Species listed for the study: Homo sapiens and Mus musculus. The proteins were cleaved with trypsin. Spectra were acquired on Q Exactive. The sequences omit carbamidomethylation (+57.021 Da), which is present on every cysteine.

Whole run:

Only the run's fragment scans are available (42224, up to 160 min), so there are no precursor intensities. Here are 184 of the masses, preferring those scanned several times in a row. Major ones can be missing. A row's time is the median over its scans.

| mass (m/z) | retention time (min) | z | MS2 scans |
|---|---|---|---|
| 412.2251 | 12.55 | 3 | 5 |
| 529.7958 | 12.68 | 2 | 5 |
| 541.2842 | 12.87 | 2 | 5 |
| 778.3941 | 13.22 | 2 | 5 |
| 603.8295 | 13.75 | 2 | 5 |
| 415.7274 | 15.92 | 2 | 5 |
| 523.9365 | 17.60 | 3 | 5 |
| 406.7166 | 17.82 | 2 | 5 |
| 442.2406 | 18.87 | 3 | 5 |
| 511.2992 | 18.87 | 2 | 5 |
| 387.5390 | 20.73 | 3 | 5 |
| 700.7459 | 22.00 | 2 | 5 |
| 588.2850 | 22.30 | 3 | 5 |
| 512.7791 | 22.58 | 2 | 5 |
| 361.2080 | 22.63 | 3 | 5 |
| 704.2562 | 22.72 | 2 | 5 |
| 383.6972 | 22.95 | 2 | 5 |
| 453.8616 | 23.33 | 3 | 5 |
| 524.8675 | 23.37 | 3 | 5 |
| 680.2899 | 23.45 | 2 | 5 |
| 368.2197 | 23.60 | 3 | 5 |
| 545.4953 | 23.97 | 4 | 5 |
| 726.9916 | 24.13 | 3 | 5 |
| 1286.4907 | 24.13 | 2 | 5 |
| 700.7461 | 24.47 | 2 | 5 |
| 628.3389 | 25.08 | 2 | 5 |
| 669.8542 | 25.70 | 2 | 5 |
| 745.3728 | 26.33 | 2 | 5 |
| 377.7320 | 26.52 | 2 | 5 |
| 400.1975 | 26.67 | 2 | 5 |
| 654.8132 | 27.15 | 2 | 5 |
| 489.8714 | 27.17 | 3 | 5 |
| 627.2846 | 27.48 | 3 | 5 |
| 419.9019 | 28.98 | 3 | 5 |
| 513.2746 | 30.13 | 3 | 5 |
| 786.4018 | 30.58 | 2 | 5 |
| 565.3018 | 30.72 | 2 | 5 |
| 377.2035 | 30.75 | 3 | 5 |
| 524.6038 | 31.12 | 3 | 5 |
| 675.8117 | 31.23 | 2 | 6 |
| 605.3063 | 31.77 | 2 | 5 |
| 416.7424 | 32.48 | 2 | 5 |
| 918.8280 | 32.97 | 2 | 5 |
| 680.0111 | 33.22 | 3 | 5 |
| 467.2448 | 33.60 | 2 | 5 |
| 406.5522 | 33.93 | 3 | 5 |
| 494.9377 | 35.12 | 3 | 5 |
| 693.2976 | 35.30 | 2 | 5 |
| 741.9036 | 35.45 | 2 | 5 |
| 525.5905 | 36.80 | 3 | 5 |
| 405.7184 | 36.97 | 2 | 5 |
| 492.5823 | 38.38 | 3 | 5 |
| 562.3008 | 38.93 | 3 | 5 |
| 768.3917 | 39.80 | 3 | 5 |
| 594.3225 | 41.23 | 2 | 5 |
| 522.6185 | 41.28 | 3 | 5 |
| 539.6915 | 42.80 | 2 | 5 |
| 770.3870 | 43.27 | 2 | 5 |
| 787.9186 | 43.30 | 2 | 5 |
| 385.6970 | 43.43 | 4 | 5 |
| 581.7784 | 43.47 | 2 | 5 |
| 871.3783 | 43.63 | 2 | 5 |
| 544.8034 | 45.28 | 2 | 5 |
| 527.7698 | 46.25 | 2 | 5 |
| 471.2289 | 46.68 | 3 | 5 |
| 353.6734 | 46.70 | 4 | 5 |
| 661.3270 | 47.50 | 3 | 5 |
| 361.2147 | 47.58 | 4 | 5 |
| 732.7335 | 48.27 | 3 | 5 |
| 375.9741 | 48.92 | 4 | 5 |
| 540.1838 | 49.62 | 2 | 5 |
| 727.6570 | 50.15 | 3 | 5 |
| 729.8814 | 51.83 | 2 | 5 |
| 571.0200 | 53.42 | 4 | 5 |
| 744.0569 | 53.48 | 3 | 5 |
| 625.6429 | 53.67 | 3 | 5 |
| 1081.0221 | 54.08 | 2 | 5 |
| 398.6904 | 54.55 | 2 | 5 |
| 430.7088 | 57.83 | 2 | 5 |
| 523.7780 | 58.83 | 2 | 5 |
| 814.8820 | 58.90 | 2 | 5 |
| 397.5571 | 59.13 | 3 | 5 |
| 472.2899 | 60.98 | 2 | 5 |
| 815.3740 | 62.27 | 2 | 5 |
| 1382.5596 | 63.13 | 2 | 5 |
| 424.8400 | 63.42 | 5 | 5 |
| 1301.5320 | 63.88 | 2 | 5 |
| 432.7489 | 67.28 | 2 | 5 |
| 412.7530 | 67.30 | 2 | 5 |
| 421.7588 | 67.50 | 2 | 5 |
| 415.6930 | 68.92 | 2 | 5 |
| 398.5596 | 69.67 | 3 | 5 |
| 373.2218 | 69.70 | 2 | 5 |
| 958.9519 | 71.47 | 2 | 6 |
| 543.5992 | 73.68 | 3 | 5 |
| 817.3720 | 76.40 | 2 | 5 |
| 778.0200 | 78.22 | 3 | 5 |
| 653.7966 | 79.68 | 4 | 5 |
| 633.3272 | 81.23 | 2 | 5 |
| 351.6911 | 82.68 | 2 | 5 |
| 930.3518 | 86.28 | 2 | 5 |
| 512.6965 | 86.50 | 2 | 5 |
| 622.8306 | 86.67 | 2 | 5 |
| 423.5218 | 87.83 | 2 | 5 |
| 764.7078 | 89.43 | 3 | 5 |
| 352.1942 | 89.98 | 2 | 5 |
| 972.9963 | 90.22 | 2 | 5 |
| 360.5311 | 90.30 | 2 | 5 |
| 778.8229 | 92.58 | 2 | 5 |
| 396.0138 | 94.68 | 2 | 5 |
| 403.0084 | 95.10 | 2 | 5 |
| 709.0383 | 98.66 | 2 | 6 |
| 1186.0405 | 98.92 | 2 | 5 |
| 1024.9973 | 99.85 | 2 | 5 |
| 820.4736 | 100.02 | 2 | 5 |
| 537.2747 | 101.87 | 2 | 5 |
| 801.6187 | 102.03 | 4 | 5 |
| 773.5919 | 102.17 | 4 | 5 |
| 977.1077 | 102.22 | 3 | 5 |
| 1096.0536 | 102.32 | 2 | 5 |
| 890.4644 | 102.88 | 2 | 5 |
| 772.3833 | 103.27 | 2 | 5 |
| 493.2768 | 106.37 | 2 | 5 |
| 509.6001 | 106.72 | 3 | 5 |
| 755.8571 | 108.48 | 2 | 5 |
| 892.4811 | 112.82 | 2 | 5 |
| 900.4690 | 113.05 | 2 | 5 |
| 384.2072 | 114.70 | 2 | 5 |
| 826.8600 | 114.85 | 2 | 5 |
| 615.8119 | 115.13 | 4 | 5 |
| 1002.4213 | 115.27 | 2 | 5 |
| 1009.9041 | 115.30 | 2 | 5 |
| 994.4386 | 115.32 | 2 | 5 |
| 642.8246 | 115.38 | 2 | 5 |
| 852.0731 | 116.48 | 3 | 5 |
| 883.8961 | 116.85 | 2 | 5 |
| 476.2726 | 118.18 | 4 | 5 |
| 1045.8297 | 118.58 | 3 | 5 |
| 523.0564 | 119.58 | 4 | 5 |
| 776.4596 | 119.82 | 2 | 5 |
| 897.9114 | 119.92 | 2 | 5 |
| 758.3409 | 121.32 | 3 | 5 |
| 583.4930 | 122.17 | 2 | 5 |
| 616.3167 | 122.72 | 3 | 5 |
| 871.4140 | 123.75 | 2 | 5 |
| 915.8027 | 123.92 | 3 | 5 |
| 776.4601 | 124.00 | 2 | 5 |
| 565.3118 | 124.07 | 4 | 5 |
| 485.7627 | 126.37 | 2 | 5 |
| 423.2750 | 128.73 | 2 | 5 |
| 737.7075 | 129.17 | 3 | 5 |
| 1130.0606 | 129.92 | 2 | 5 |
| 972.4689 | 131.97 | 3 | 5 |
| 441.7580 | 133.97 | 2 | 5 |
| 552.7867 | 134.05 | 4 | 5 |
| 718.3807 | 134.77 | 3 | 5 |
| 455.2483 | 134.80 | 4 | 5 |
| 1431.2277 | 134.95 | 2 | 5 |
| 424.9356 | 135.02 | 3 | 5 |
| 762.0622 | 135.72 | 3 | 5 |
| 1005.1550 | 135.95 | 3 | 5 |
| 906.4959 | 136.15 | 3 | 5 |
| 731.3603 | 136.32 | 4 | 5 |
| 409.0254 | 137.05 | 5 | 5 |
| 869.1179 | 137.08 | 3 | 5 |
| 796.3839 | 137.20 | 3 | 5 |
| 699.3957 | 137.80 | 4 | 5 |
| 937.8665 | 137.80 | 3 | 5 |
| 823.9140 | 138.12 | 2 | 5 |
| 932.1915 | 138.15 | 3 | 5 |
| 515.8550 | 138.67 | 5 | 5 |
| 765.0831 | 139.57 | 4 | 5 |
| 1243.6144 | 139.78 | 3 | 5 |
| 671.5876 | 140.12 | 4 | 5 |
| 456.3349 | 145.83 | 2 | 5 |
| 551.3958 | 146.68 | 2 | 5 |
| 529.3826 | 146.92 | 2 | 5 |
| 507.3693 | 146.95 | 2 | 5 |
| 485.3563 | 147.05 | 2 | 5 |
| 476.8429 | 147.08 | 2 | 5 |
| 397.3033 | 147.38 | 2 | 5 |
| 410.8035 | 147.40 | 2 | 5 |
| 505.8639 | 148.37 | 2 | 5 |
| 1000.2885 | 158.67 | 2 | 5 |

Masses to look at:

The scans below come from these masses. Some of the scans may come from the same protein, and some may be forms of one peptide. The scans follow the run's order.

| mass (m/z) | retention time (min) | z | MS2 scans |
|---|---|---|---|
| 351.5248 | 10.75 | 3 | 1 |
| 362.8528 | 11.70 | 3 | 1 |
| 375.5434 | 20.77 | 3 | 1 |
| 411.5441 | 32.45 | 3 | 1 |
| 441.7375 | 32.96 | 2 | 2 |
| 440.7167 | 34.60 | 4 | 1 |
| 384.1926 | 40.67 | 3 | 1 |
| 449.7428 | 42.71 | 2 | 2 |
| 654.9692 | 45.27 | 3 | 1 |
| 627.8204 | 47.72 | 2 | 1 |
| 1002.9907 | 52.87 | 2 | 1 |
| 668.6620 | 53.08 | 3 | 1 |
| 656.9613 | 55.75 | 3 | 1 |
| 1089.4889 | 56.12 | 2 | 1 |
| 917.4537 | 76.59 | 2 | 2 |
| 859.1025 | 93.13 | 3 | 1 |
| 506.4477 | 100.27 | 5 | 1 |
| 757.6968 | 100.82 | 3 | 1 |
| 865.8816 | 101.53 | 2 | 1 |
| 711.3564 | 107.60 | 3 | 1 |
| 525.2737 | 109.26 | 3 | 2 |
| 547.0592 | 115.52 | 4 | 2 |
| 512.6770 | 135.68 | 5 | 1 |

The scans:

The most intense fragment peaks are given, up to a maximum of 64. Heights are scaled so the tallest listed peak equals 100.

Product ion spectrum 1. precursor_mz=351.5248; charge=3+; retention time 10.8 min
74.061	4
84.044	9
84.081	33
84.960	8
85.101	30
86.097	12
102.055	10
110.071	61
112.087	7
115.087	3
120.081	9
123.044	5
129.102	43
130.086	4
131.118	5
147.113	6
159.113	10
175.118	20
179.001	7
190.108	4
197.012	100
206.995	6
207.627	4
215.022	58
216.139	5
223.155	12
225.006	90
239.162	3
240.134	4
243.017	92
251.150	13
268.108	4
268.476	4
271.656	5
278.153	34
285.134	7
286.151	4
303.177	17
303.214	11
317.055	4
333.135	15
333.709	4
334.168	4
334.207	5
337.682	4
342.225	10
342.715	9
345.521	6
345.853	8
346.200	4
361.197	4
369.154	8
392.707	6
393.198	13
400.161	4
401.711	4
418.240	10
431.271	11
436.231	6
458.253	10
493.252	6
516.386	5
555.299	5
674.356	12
Identified fragments: 175.118 y1, 303.177 y2, 431.271 y3, 216.139 y3(2+), 674.356 y6, 337.682 y6(2+), 401.711 y7(2+), 458.253 y8(2+), 251.150 b2, 190.108 b3(2+), 436.231 b4, 493.252 b5, 286.151 y2-17, 207.627 y3-17(2+), 271.656 y4-18(2+), 392.707 y7-18(2+), 393.198 y7-17(2+), 361.197 b3-18, 223.155 a2, 345.521 p-18(3+), 84.044 imm E-18, 84.081 imm K-17, 86.097 imm L/I, 102.055 imm E, 110.071 imm H, 112.087 imm R-17, 345.853 p-18(3+) M+1
Match: HLQGGEKQR, probability 99%
Protein: Cell cycle and apoptosis regulator protein 2 (CCAR2, Q8N163)

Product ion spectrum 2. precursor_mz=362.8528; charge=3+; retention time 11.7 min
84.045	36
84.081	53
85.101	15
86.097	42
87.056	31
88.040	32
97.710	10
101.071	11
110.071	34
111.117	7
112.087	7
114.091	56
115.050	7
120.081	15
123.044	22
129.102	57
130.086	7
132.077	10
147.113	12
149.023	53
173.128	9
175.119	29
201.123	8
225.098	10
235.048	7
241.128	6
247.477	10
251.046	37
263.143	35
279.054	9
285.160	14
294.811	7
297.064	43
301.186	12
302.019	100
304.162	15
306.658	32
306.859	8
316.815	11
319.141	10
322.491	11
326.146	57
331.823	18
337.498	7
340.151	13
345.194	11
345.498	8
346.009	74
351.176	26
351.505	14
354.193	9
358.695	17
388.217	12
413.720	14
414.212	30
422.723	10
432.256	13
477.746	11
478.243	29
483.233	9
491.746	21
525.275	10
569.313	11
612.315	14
Identified fragments: 175.119 y1, 304.162 y2, 432.256 y3, 569.313 y4, 285.160 y4(2+), 358.695 y5(2+), 422.723 y6(2+), 413.720 y6-18(2+), 414.212 y6-17(2+), 477.746 y7-18(2+), 478.243 y7-17(2+), 225.098 b2-18, 319.141 b5-18(2+), 87.056 a1, 84.045 imm E-18, 84.081 imm K-17, 101.071 imm Q, 110.071 imm H, 112.087 imm R-17, 120.081 imm F
Match: NQQFHKER, probability 99%
Protein: Non-POU domain-containing octamer-binding protein (NONO, Q15233)

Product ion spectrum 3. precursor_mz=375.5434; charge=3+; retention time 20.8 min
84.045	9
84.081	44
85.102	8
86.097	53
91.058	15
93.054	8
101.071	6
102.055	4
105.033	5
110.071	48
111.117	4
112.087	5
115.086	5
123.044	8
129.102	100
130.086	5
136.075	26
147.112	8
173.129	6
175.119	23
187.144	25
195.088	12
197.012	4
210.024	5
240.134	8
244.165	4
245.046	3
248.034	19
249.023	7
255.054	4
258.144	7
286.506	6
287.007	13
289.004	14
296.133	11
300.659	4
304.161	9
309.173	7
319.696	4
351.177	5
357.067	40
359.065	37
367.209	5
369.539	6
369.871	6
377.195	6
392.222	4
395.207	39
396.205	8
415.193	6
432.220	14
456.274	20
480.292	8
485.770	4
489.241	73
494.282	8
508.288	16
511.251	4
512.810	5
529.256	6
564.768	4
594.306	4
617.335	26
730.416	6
Identified fragments: 175.119 y1, 304.161 y2, 432.220 y3, 489.241 y4, 617.335 y5, 309.173 y5(2+), 730.416 y6, 494.282 y9(2+), 195.088 b2, 296.133 b3, 395.207 b4, 508.288 b5, 415.193 y3-17, 300.659 y5-17(2+), 485.770 y9-17(2+), 377.195 b4-18, 367.209 a4, 480.292 a5, 369.539 p-18(3+), 369.871 p-17(3+), 240.134 internal GTV-18, 258.144 internal GTV, 84.045 imm E-18, 84.081 imm K-17, 86.097 imm L/I, 101.071 imm Q, 102.055 imm E, 110.071 imm H, 112.087 imm R-17
Match: HGTVIKGQER, probability 99%
Protein: Pre-mRNA-splicing factor SLU7 (SLU7, O95391)

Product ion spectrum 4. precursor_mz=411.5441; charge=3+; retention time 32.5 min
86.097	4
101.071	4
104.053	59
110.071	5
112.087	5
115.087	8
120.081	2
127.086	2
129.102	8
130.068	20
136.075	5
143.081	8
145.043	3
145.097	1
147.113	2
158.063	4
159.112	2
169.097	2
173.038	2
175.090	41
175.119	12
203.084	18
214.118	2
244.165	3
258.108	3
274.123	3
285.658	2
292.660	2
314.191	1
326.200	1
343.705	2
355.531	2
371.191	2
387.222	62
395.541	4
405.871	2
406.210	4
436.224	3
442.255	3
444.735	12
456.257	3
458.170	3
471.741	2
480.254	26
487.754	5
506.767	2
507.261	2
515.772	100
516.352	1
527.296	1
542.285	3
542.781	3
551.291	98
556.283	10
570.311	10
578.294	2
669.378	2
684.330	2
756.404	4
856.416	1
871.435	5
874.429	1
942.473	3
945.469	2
Identified fragments: 175.119 y1, 343.705 y5(2+), 387.222 y6(2+), 444.735 y7(2+), 480.254 y8(2+), 515.772 y9(2+), 551.291 y10(2+), 203.084 b2, 274.123 b3, 314.191 y2-17, 442.255 y3-17, 570.311 y4-17, 285.658 y4-17(2+), 669.378 y5-17, 756.404 y6-17, 871.435 y7-17, 436.224 y7-17(2+), 942.473 y8-17, 471.741 y8-17(2+), 506.767 y9-18(2+), 507.261 y9-17(2+), 542.285 y10-18(2+), 542.781 y10-17(2+), 175.090 a2, 405.871 p-17(3+), 115.087 internal AA-28, 143.081 internal AA, 214.118 internal AAA, 258.108 internal AAD, 101.071 imm Q, 104.053 imm M, 112.087 imm R-17
Match: MAAADSVQQRR, probability 99%
Protein: Serine/arginine repetitive matrix protein 1 (SRRM1, Q8IYB3)

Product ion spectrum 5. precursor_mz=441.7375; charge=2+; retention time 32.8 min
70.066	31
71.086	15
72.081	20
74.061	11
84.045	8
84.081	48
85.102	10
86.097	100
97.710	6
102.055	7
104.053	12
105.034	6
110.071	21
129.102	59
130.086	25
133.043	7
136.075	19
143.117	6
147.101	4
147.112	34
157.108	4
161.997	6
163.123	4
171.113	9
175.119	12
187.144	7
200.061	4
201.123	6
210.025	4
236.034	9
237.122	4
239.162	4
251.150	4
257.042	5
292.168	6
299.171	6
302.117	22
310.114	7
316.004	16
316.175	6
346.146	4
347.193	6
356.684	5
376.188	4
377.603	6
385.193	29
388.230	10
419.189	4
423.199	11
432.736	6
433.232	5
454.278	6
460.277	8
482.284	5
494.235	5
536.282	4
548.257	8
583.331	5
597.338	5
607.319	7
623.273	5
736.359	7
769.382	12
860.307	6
Identified fragments: 147.112 y1, 347.193 y3, 460.277 y4, 597.338 y5, 299.171 y5(2+), 356.684 y6(2+), 769.382 y7, 385.193 y7(2+), 171.113 b2, 423.199 b4, 536.282 b5, 607.319 b6, 736.359 b7, 129.102 y1-18, 130.086 y1-17, 376.188 y7-18(2+), 143.117 a2, 432.736 p-18(2+), 251.150 internal HL, 310.114 internal GDH, 84.045 imm E-18, 84.081 imm K-17, 86.097 imm L/I, 102.055 imm E, 110.071 imm H
Match: LGDHLAEK, probability 75%; or LGDHIAEK, probability 25%
Leucine and isoleucine cannot be told apart here.
Protein: Protein virilizer homolog (VIRMA, Q69YN4)

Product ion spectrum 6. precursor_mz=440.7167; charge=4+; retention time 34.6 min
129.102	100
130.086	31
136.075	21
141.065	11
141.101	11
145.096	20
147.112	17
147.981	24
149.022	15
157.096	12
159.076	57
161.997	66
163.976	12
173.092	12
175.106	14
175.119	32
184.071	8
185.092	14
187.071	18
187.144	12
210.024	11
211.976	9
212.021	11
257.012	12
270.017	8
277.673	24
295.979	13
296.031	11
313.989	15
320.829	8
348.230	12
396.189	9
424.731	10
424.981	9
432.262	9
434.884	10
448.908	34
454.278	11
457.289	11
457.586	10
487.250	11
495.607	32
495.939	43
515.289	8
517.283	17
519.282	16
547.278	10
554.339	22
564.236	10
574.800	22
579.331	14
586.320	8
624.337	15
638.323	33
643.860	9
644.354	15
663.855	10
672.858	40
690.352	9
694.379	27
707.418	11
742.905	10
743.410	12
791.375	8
Identified fragments: 175.119 y1, 457.289 y4, 554.339 y5, 277.673 y5(2+), 517.283 y9(2+), 574.800 y10(2+), 624.337 y11(2+), 672.858 y12(2+), 448.908 y12(3+), 487.250 y13(3+), 187.071 b2, 663.855 y12-18(2+), 159.076 a2
Match: DANDPVDDRHAPPGKR, probability 99%
Protein: Pre-mRNA-processing factor 6 (PRPF6, O94906)

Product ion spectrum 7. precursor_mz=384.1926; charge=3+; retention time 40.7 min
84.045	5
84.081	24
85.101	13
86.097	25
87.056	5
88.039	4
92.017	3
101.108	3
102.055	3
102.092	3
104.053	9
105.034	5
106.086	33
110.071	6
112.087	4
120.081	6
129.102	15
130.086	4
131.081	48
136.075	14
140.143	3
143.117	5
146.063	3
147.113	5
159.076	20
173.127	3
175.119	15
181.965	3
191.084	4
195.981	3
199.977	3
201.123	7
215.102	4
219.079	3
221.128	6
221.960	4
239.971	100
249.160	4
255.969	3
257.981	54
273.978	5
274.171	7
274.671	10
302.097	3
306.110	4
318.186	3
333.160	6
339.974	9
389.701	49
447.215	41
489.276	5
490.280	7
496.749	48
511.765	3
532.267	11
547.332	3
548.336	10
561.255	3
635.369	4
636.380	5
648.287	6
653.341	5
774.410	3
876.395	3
Identified fragments: 175.119 y1, 333.160 y5(2+), 389.701 y6(2+), 447.215 y7(2+), 496.749 y8(2+), 532.267 y9(2+), 159.076 b2, 561.255 y4-17, 648.287 y5-17, 876.395 y7-17, 131.081 a2, 86.097 imm L/I, 88.039 imm D, 112.087 imm R-17
Match: SAVDLSCSRR, probability 99%
Protein: Plakophilin-3 (PKP3, Q9Y446)

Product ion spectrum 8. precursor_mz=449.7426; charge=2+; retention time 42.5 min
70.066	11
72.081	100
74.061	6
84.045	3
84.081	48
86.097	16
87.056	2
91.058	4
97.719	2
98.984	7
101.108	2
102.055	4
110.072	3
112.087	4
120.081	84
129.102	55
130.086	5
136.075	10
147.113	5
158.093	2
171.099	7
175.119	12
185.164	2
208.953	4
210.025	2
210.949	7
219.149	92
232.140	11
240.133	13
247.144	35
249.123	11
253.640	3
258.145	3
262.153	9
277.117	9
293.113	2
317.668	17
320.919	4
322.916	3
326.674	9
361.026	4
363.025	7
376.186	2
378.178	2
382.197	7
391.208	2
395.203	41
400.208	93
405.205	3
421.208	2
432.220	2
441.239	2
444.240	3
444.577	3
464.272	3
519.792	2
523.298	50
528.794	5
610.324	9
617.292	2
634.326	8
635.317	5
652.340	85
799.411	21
Identified fragments: 175.119 y1, 232.140 y2, 395.203 y3, 523.298 y4, 262.153 y4(2+), 652.340 y5, 326.674 y5(2+), 799.411 y6, 400.208 y6(2+), 247.144 b2, 376.186 b3, 158.093 y1-17, 378.178 y3-17, 253.640 y4-17(2+), 634.326 y5-18, 635.317 y5-17, 317.668 y5-18(2+), 219.149 a2, 240.133 internal EK-18, 249.123 internal FE-28, 258.145 internal EK, 277.117 internal FE, 421.208 internal EKY, 72.081 imm V, 84.045 imm E-18, 84.081 imm K-17, 101.108 imm K, 102.055 imm E, 112.087 imm R-17, 120.081 imm F, 136.075 imm Y
Match: VFEKYGR, probability 99%
Protein: Serine/arginine-rich splicing factor 2 (SRSF2, Q01130) (or a close relative)

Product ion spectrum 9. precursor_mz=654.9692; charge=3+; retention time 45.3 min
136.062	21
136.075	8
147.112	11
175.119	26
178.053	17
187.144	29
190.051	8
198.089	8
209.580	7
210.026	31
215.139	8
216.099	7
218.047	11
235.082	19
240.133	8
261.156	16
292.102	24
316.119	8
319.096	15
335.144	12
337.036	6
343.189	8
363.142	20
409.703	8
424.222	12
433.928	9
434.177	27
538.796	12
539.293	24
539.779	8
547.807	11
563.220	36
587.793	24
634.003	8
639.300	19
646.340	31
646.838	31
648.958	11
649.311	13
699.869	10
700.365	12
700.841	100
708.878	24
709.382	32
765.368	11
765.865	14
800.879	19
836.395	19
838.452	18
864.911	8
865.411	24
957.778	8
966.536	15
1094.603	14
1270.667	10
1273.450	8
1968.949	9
Identified fragments: 175.119 y1, 587.793 y11(2+), 700.841 y13(2+), 765.368 y14(2+), 800.879 y15(2+), 836.395 y16(2+), 864.911 y17(2+), 235.082 b2, 292.102 b3, 363.142 b4, 434.177 b5, 563.220 b6, 335.144 a4, 648.958 p-18(3+), 765.865 y14(2+) M+1
Match: HN(-nh3)GAAEPEPEAETARGTSR, probability 40%
Protein: Plakophilin-3 (PKP3, Q9Y446), if the peptide is right

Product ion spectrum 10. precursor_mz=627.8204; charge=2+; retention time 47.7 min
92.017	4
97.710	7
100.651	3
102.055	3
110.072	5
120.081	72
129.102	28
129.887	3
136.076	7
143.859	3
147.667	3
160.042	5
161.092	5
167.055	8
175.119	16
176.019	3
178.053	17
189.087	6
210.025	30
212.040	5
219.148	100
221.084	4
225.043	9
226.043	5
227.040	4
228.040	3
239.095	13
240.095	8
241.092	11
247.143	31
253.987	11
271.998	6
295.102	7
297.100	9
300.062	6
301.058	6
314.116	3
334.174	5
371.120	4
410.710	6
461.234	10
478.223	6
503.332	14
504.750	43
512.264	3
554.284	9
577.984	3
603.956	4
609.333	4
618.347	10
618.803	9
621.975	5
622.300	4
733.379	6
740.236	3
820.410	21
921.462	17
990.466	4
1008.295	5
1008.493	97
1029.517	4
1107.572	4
Identified fragments: 175.119 y1, 503.332 y4, 733.379 y6, 820.410 y7, 410.710 y7(2+), 921.462 y8, 461.234 y8(2+), 1008.493 y9, 504.750 y9(2+), 1107.572 y10, 554.284 y10(2+), 247.143 b2, 334.174 b3, 219.148 a2, 161.092 internal ST-28, 189.087 internal ST, 120.081 imm F
Match: FVSTSDDKSLR, probability 99%
Protein: Pre-mRNA-processing factor 17 (CDC40, O60508)

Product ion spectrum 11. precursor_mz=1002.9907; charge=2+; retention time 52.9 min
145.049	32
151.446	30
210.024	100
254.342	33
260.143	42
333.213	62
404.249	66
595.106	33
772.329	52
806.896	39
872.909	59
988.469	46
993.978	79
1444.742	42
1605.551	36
Identified fragments: 333.213 y3, 404.249 y4, 260.143 b2, 772.329 b7, 806.896 y16-17(2+), 993.978 p-17(2+)
Match: MKDQGPDKENSGAIEASVK selected as M+1, probability 90%
Protein: Protein virilizer homolog (VIRMA, Q69YN4)

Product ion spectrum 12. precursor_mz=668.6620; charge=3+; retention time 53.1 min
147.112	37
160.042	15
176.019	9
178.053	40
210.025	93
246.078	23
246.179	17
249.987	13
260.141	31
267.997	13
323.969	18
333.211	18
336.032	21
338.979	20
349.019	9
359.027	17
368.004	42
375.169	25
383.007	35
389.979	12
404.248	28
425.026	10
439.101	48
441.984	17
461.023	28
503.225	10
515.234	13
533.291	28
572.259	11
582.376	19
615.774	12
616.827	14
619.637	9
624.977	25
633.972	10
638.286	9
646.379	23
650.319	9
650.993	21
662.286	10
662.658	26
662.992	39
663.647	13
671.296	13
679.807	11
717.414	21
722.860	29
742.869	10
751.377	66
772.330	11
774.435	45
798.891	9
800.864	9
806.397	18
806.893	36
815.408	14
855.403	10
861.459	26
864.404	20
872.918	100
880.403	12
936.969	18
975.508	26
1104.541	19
Identified fragments: 147.112 y1, 246.179 y2, 333.211 y3, 404.248 y4, 533.291 y5, 646.379 y6, 717.414 y7, 774.435 y8, 861.459 y9, 975.508 y10, 1104.541 y11, 616.827 y12(2+), 722.860 y14(2+), 751.377 y15(2+), 815.408 y16(2+), 872.918 y17(2+), 936.969 y18(2+), 624.977 y18(3+), 260.141 b2, 375.169 b3, 503.225 b4, 772.330 b7, 515.234 b9(2+), 572.259 b10(2+), 615.774 b11(2+), 679.807 b13(2+), 800.864 b15(2+), 742.869 y15-17(2+), 806.397 y16-18(2+), 806.893 y16-17(2+), 864.404 y17-17(2+), 671.296 b13-17(2+), 662.658 p-18(3+), 662.992 p-17(3+)
Match: MKDQGPDKENSGAIEASVK, probability 99%
Protein: Protein virilizer homolog (VIRMA, Q69YN4)

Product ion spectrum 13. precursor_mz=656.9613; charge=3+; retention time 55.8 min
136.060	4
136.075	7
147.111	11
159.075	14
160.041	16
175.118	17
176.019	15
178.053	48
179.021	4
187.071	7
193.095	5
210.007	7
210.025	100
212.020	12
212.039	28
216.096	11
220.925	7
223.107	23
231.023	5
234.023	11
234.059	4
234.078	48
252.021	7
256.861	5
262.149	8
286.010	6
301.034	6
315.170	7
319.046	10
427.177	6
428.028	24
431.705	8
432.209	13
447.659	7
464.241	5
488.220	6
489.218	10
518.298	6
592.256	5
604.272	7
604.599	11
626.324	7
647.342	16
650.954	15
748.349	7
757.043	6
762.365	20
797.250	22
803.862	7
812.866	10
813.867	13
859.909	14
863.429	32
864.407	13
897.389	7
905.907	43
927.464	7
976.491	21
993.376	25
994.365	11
Identified fragments: 175.118 y1, 262.149 y2, 518.298 y4, 647.342 y5, 762.365 y6, 863.429 y7, 432.209 y7(2+), 976.491 y8, 748.349 y13(2+), 812.866 y14(2+), 905.907 y16(2+), 604.272 y16(3+), 159.075 b2, 216.096 b3, 797.250 b8, 993.376 b10, 315.170 y5-18(2+), 803.862 y14-18(2+), 897.389 y16-17(2+), 650.954 p-18(3+)
Match: SAGEEEDGPVLTDEQKSR + a sodium ion in place of a proton (+21.982 Da) (site open), probability 90%
Protein: ADP-ribosylation factor-like protein 6-interacting protein 4 (ARL6IP4, Q66PJ3)

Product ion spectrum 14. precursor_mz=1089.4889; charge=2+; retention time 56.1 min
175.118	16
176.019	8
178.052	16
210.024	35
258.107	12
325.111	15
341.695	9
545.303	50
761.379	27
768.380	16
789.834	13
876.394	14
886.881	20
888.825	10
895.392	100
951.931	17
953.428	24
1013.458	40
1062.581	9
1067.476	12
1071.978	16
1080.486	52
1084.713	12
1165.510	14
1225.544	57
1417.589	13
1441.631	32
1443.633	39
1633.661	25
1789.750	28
Identified fragments: 175.118 y1, 545.303 y5, 761.379 y7, 876.394 y8, 1013.458 y9, 1225.544 y11, 1441.631 y13, 789.834 y14(2+), 1789.750 y16, 895.392 y16(2+), 951.931 y17(2+), 953.428 b9, 1165.510 b11, 1417.589 b13, 1633.661 b15, 886.881 y16-17(2+), 258.107 b3-18, 1080.486 p-18(2+)
Match: TSSLPNHSEPDHDTDAGLER, probability 99%
Protein: Protein virilizer homolog (VIRMA, Q69YN4)

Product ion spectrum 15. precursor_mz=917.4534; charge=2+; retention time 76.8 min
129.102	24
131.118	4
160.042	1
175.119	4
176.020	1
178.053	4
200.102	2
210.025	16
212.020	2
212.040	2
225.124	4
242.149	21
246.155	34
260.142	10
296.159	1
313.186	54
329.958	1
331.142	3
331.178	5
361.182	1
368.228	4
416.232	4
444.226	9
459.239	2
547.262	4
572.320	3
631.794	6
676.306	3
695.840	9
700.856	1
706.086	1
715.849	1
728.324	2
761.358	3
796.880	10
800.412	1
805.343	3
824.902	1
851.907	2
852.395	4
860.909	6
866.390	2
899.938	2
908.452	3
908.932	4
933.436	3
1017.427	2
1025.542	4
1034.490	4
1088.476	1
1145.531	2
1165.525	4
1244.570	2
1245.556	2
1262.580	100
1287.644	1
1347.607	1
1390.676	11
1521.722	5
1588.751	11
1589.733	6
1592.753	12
Identified fragments: 175.119 y1, 246.155 y2, 361.182 y3, 547.262 y4, 676.306 y5, 805.343 y6, 933.436 y7, 1034.490 y8, 1165.525 y9, 1262.580 y10, 631.794 y10(2+), 1390.676 y11, 695.840 y11(2+), 1521.722 y12, 761.358 y12(2+), 1592.753 y13, 796.880 y13(2+), 860.909 y14(2+), 242.149 b2, 313.186 b3, 444.226 b4, 572.320 b5, 800.412 b7, 1287.644 b11, 1588.751 b13, 1244.570 y10-18, 1245.556 y10-17, 851.907 y14-18(2+), 852.395 y14-17(2+), 225.124 b2-17, 296.159 b3-17, 416.232 a4, 908.452 p-18(2+), 908.932 p-17(2+), 200.102 internal QA, 260.142 internal MK, 331.142 internal QAM, 331.178 internal AMK, 459.239 internal QAMK
Match: IQAMKPMTKEEWDAR, probability 99%
Protein: ADP-ribosylation factor-like protein 6-interacting protein 4 (ARL6IP4, Q66PJ3)

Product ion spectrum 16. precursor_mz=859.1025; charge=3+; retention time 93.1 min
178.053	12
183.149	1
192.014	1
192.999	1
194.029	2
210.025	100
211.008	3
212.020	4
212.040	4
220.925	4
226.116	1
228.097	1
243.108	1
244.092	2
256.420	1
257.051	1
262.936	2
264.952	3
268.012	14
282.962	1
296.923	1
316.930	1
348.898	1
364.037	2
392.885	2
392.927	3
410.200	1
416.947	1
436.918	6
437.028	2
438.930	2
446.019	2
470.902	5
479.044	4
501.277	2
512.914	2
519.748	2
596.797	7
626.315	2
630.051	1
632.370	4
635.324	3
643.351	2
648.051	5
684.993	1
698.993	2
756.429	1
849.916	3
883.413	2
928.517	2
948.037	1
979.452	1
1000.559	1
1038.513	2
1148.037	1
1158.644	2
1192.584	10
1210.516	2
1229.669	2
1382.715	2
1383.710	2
Identified fragments: 626.315 y4, 1038.513 y8, 1192.584 y10, 596.797 y10(2+), 635.324 b12(2+), 1382.715 b13, 1383.710 b13 M+1
Match: GKEKAEAQQVEALPGPSLDQWHR selected as M+1, probability 20%; or GKEKAEAQQ(deam)VEALPGPSLDQWHR, probability 20%; or GKEKAEAQ(deam)QVEALPGPSLDQWHR, probability 20%
Either deamidation, or the instrument picked a heavier isotope.
Protein: ADP-ribosylation factor-like protein 6-interacting protein 4 (ARL6IP4, Q66PJ3), if the peptide is right

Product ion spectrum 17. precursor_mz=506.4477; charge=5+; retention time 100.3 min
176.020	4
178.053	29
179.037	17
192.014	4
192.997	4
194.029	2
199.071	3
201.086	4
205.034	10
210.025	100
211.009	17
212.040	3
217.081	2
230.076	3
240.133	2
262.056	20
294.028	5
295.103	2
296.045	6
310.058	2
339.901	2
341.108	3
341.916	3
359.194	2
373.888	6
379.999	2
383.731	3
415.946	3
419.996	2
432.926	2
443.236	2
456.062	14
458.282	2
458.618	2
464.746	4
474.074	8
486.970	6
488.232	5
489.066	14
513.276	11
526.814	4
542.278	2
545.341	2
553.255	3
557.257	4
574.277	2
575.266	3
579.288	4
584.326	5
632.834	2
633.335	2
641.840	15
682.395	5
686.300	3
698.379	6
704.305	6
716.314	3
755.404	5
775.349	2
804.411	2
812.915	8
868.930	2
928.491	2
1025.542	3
Identified fragments: 545.341 y4, 682.395 y5, 526.814 y8(2+), 584.326 y9(2+), 641.840 y10(2+), 698.379 y11(2+), 755.404 y12(2+), 812.915 y13(2+), 542.278 y13(3+), 359.194 b3, 488.232 b4, 575.266 b5, 704.305 b6, 775.349 b7, 632.834 y10-18(2+), 633.335 y10-17(2+), 804.411 y13-17(2+), 868.930 y14-17(2+), 240.133 b2-18, 557.257 b5-18, 686.300 b6-18
Match: KETESEAEDNLDDLEKHLREK, probability 99%
Protein: Serine/arginine repetitive matrix protein 1 (SRRM1, Q8IYB3)

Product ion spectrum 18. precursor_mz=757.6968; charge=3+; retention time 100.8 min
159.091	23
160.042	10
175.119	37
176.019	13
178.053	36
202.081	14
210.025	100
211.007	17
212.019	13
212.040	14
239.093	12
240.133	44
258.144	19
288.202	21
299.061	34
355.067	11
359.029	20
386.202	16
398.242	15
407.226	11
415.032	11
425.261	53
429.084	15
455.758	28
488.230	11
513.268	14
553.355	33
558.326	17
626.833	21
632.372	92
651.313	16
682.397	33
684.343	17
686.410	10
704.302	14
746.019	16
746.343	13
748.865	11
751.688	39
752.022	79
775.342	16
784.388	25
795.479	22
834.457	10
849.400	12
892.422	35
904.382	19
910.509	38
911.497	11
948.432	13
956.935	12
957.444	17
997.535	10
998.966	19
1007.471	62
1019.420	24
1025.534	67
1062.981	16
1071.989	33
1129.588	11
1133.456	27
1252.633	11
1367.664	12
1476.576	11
Compared with scan 17, this peptide measures about 257.13 Da lighter. Recurring here: scan 17's b4, b6 and b7. Moved by the same mass, divided by the ion's charge: that scan's y4 to 288.202 (y2 here), y5 to 425.261 (y3 here), y8(2+) to 398.242 (y6(2+) here), y9(2+) to 455.758 (y7(2+) here), y10(2+) to 513.268 (y8(2+) here).
Identified fragments: 175.119 y1, 288.202 y2, 425.261 y3, 553.355 y4, 682.397 y5, 795.479 y6, 398.242 y6(2+), 910.509 y7, 455.758 y7(2+), 1025.534 y8, 513.268 y8(2+), 626.833 y10(2+), 1367.664 y11, 684.343 y11(2+), 748.865 y12(2+), 784.388 y13(2+), 892.422 y15(2+), 956.935 y16(2+), 1007.471 y17(2+), 1071.989 y18(2+), 258.144 b2, 488.230 b4, 704.302 b6, 775.342 b7, 904.382 b8, 1019.420 b9, 1133.456 b10, 1476.576 b13, 948.432 y16-17(2+), 998.966 y17-17(2+), 1062.981 y18-18(2+), 240.133 b2-18, 751.688 p-18(3+), 752.022 p-17(3+), 957.444 y16(2+) M+1
Match: KETESEAEDNLDDLEKHLR, probability 99%
Protein: Serine/arginine repetitive matrix protein 1 (SRRM1, Q8IYB3)

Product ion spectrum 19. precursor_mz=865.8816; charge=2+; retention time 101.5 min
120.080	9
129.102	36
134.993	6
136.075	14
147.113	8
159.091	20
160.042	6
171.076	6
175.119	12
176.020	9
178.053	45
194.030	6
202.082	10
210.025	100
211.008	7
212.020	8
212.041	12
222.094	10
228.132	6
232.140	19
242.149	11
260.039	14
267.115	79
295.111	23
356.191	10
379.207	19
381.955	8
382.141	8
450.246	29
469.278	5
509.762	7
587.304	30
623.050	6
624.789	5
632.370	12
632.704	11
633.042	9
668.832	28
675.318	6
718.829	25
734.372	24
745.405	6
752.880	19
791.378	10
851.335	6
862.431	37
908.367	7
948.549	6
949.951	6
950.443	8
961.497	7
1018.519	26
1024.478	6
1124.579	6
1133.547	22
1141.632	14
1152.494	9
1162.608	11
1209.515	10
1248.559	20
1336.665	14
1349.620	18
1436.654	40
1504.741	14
Identified fragments: 175.119 y1, 232.140 y2, 379.207 y3, 450.246 y4, 587.304 y5, 734.372 y6, 862.431 y7, 961.497 y8, 1018.519 y9, 509.762 y9(2+), 1133.547 y10, 624.789 y11(2+), 1349.620 y12, 675.318 y12(2+), 1436.654 y13, 718.829 y13(2+), 295.111 b2, 382.141 b3, 267.115 a2, 228.132 internal VQ, 120.080 imm F, 136.075 imm Y
Match: MYSTDDGVQFHAFGR, probability 99%
Protein: 116 kDa U5 small nuclear ribonucleoprotein component (EFTUD2, Q15029)

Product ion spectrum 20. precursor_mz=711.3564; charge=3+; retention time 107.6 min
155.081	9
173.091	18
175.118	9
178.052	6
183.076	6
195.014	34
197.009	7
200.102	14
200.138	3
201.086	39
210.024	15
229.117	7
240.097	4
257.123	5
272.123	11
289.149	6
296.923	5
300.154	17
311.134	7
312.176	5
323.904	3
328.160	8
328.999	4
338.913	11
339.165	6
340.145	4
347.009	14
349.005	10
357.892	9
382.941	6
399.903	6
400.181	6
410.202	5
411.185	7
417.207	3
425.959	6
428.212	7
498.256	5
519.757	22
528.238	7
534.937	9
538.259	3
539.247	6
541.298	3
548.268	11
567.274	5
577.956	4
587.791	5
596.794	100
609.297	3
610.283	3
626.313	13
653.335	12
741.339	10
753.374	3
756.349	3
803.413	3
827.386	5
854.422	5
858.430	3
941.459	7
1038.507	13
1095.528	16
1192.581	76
Identified fragments: 175.118 y1, 312.176 y2, 498.256 y3, 626.313 y4, 741.339 y5, 854.422 y6, 941.459 y7, 1038.507 y8, 519.757 y8(2+), 1095.528 y9, 548.268 y9(2+), 1192.581 y10, 596.794 y10(2+), 653.335 y11(2+), 753.374 y13(2+), 201.086 b2, 272.123 b3, 400.181 b4, 528.238 b5, 756.349 b7, 827.386 b8, 587.791 y10-18(2+), 858.430 y15-17(2+), 183.076 b2-18, 609.297 b6-18, 610.283 b6-17, 173.091 a2, 155.081 internal PG, 200.102 internal AQ, 229.117 internal VE, 257.123 internal QQ, 300.154 internal VEA, 328.160 internal AQQ, 339.165 internal PGPS, 428.212 internal QVEA, 567.274 internal PGPSLD
Match: AEAQQVEALPGPSLDQWHR, probability 99%
Protein: ADP-ribosylation factor-like protein 6-interacting protein 4 (ARL6IP4, Q66PJ3)

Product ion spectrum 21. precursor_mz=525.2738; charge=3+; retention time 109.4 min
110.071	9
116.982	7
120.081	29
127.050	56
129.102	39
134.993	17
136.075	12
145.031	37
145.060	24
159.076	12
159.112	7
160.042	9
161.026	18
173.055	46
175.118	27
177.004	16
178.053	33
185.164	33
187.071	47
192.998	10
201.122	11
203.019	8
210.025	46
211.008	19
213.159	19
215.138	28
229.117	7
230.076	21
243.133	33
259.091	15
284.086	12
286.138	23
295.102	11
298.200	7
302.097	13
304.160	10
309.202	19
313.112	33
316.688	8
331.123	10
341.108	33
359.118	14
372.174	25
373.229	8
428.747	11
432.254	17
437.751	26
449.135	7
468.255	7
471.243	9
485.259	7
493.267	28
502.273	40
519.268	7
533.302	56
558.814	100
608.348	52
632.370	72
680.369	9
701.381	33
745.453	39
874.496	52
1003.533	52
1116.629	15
Identified fragments: 175.118 y1, 304.160 y2, 432.254 y3, 533.302 y4, 632.370 y5, 316.688 y5(2+), 745.453 y6, 373.229 y6(2+), 874.496 y7, 437.751 y7(2+), 1003.533 y8, 502.273 y8(2+), 1116.629 y9, 558.814 y9(2+), 608.348 y10(2+), 701.381 y12(2+), 173.055 b2, 230.076 b3, 359.118 b4, 428.747 y7-18(2+), 493.267 y8-18(2+), 341.108 b4-18, 145.060 a2, 331.123 a4, 519.268 p-18(3+), 159.076 internal GE-28, 185.164 internal VL-28, 187.071 internal GE, 201.122 internal VT, 213.159 internal VL, 215.138 internal LE-28, 229.117 internal EV, 243.133 internal LE, 259.091 internal EE, 284.086 internal DGE-18, 286.138 internal GEV, 302.097 internal DGE, 372.174 internal LEE, 471.243 internal EVLE, 485.259 internal LEEI
Match: GDGEVLEEIVTKER, probability 99%
Protein: ADP-ribosylation factor-like protein 6-interacting protein 4 (ARL6IP4, Q66PJ3)

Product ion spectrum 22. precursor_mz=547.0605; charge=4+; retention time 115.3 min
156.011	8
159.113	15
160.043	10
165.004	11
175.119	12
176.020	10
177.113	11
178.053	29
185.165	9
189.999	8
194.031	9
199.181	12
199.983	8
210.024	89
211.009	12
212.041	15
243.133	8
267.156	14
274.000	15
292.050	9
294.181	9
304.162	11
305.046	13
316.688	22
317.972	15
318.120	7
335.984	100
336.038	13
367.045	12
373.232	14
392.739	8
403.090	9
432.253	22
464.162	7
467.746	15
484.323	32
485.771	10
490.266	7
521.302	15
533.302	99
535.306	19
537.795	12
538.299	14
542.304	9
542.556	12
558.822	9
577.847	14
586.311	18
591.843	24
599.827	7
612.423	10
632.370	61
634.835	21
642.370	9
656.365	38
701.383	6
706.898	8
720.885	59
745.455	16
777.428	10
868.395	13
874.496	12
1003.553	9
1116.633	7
Compared with scan 21, the neutral mass is about 611.41 Da heavier. Shared peaks include that scan's y5(2+), y6, y6(2+), y7, y8, y9, y9(2+) and y12(2+).
Identified fragments: 175.119 y1, 304.162 y2, 432.253 y3, 533.302 y4, 267.156 y4(2+), 632.370 y5, 316.688 y5(2+), 745.455 y6, 373.232 y6(2+), 874.496 y7, 1003.553 y8, 1116.633 y9, 558.822 y9(2+), 701.383 y12(2+), 484.323 b4, 612.423 b5, 392.739 b7(2+), 485.771 b9(2+), 535.306 b10(2+), 591.843 b11(2+), 656.365 b12(2+), 720.885 b13(2+), 777.428 b14(2+), 599.827 y10-17(2+), 542.556 p-18(4+), 243.133 internal LE
Match: TRLIKGDGEVLEEIVTKER, probability 99%
Protein: ADP-ribosylation factor-like protein 6-interacting protein 4 (ARL6IP4, Q66PJ3)

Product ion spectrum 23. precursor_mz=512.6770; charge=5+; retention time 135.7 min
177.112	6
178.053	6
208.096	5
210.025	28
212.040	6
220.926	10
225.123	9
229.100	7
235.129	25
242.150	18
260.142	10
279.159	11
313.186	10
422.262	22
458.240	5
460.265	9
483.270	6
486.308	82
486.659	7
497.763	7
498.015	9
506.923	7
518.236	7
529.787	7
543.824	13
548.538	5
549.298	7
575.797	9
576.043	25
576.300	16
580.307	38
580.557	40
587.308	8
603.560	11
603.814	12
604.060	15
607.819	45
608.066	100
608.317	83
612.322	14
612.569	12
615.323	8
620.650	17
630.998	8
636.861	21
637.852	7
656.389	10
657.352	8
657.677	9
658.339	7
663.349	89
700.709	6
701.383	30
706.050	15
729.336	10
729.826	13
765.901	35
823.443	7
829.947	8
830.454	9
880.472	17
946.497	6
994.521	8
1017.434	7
Relative to scan 15, this peptide measures about 725.46 Da heavier. The peaks in common include scan 15's b2 and b3. Shifted by that mass, divided by the ion's charge: that scan's y10(2+) to 994.521 (y16(2+) here).
Identified fragments: 486.308 y8(2+), 543.824 y9(2+), 636.861 y10(2+), 701.383 y11(2+), 765.901 y12(2+), 829.947 y13(2+), 880.472 y14(2+), 630.998 y15(3+), 994.521 y16(2+), 663.349 y16(3+), 706.050 y17(3+), 242.150 b2, 313.186 b3, 225.123 b2-17, 458.240 internal KPMT, 830.454 y13(2+) M+1
Match: IQAMKPMTKEEWDARQSIIRK, probability 99%
Protein: ADP-ribosylation factor-like protein 6-interacting protein 4 (ARL6IP4, Q66PJ3)

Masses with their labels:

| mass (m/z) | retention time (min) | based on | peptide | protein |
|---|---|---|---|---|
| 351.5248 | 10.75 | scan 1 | HLQGGEKQR | CCAR2 |
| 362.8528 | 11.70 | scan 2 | NQQFHKER | NONO |
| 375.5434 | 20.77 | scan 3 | HGTVIKGQER | SLU7 |
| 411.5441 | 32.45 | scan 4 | MAAADSVQQRR | SRRM1 |
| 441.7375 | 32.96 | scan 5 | LGDHLAEK (I or L uncertain) | VIRMA |
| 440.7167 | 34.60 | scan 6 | DANDPVDDRHAPPGKR | PRPF6 |
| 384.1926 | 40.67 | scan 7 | SAVDLSCSRR | PKP3 |
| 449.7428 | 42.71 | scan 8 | VFEKYGR | SRSF2 (or a close relative) |
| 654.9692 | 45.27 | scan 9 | HN(-nh3)GAAEPEPEAETARGTSR (only a guess) | PKP3, if the peptide is right |
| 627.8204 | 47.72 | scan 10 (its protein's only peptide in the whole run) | FVSTSDDKSLR | CDC40 (rests on one peptide) |
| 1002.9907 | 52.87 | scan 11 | MKDQGPDKENSGAIEASVK selected as M+1 | VIRMA |
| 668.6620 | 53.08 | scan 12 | MKDQGPDKENSGAIEASVK | VIRMA |
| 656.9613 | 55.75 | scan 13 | SAGEEEDGPVLTDEQKSR plus a sodium ion in place of a proton (+21.982 Da), site not determined | ARL6IP4 |
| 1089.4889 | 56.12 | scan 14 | TSSLPNHSEPDHDTDAGLER | VIRMA |
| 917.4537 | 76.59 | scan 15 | IQAMKPMTKEEWDAR | ARL6IP4 |
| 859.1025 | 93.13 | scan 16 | GKEKAEAQQVEALPGPSLDQWHR selected as M+1 (only a guess) | ARL6IP4, if the peptide is right |
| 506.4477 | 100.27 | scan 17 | KETESEAEDNLDDLEKHLREK | SRRM1 |
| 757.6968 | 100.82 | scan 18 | KETESEAEDNLDDLEKHLR | SRRM1 |
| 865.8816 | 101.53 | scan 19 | MYSTDDGVQFHAFGR | EFTUD2 |
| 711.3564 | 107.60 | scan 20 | AEAQQVEALPGPSLDQWHR | ARL6IP4 |
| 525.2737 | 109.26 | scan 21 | GDGEVLEEIVTKER | ARL6IP4 |
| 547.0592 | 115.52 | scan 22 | TRLIKGDGEVLEEIVTKER | ARL6IP4 |
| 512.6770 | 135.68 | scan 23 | IQAMKPMTKEEWDARQSIIRK | ARL6IP4 |

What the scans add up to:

- Scans 4, 17 and 18: 3 peptides of Serine/arginine repetitive matrix protein 1 (SRRM1, Q8IYB3). These scans cover residues 473-483 and 870-890 of its 904 residues.
- Scans 5, 11, 12 and 14: 3 peptides of Protein virilizer homolog (VIRMA, Q69YN4). These scans cover residues 366-384 and 569-596 of its 1812 residues.
- Scans 13, 15, 20, 21, 22 and 23: 6 peptides of ADP-ribosylation factor-like protein 6-interacting protein 4 (ARL6IP4, Q66PJ3). These scans cover residues 129-186 and 195-213 of its 237 residues. Scan 16 may belong here too.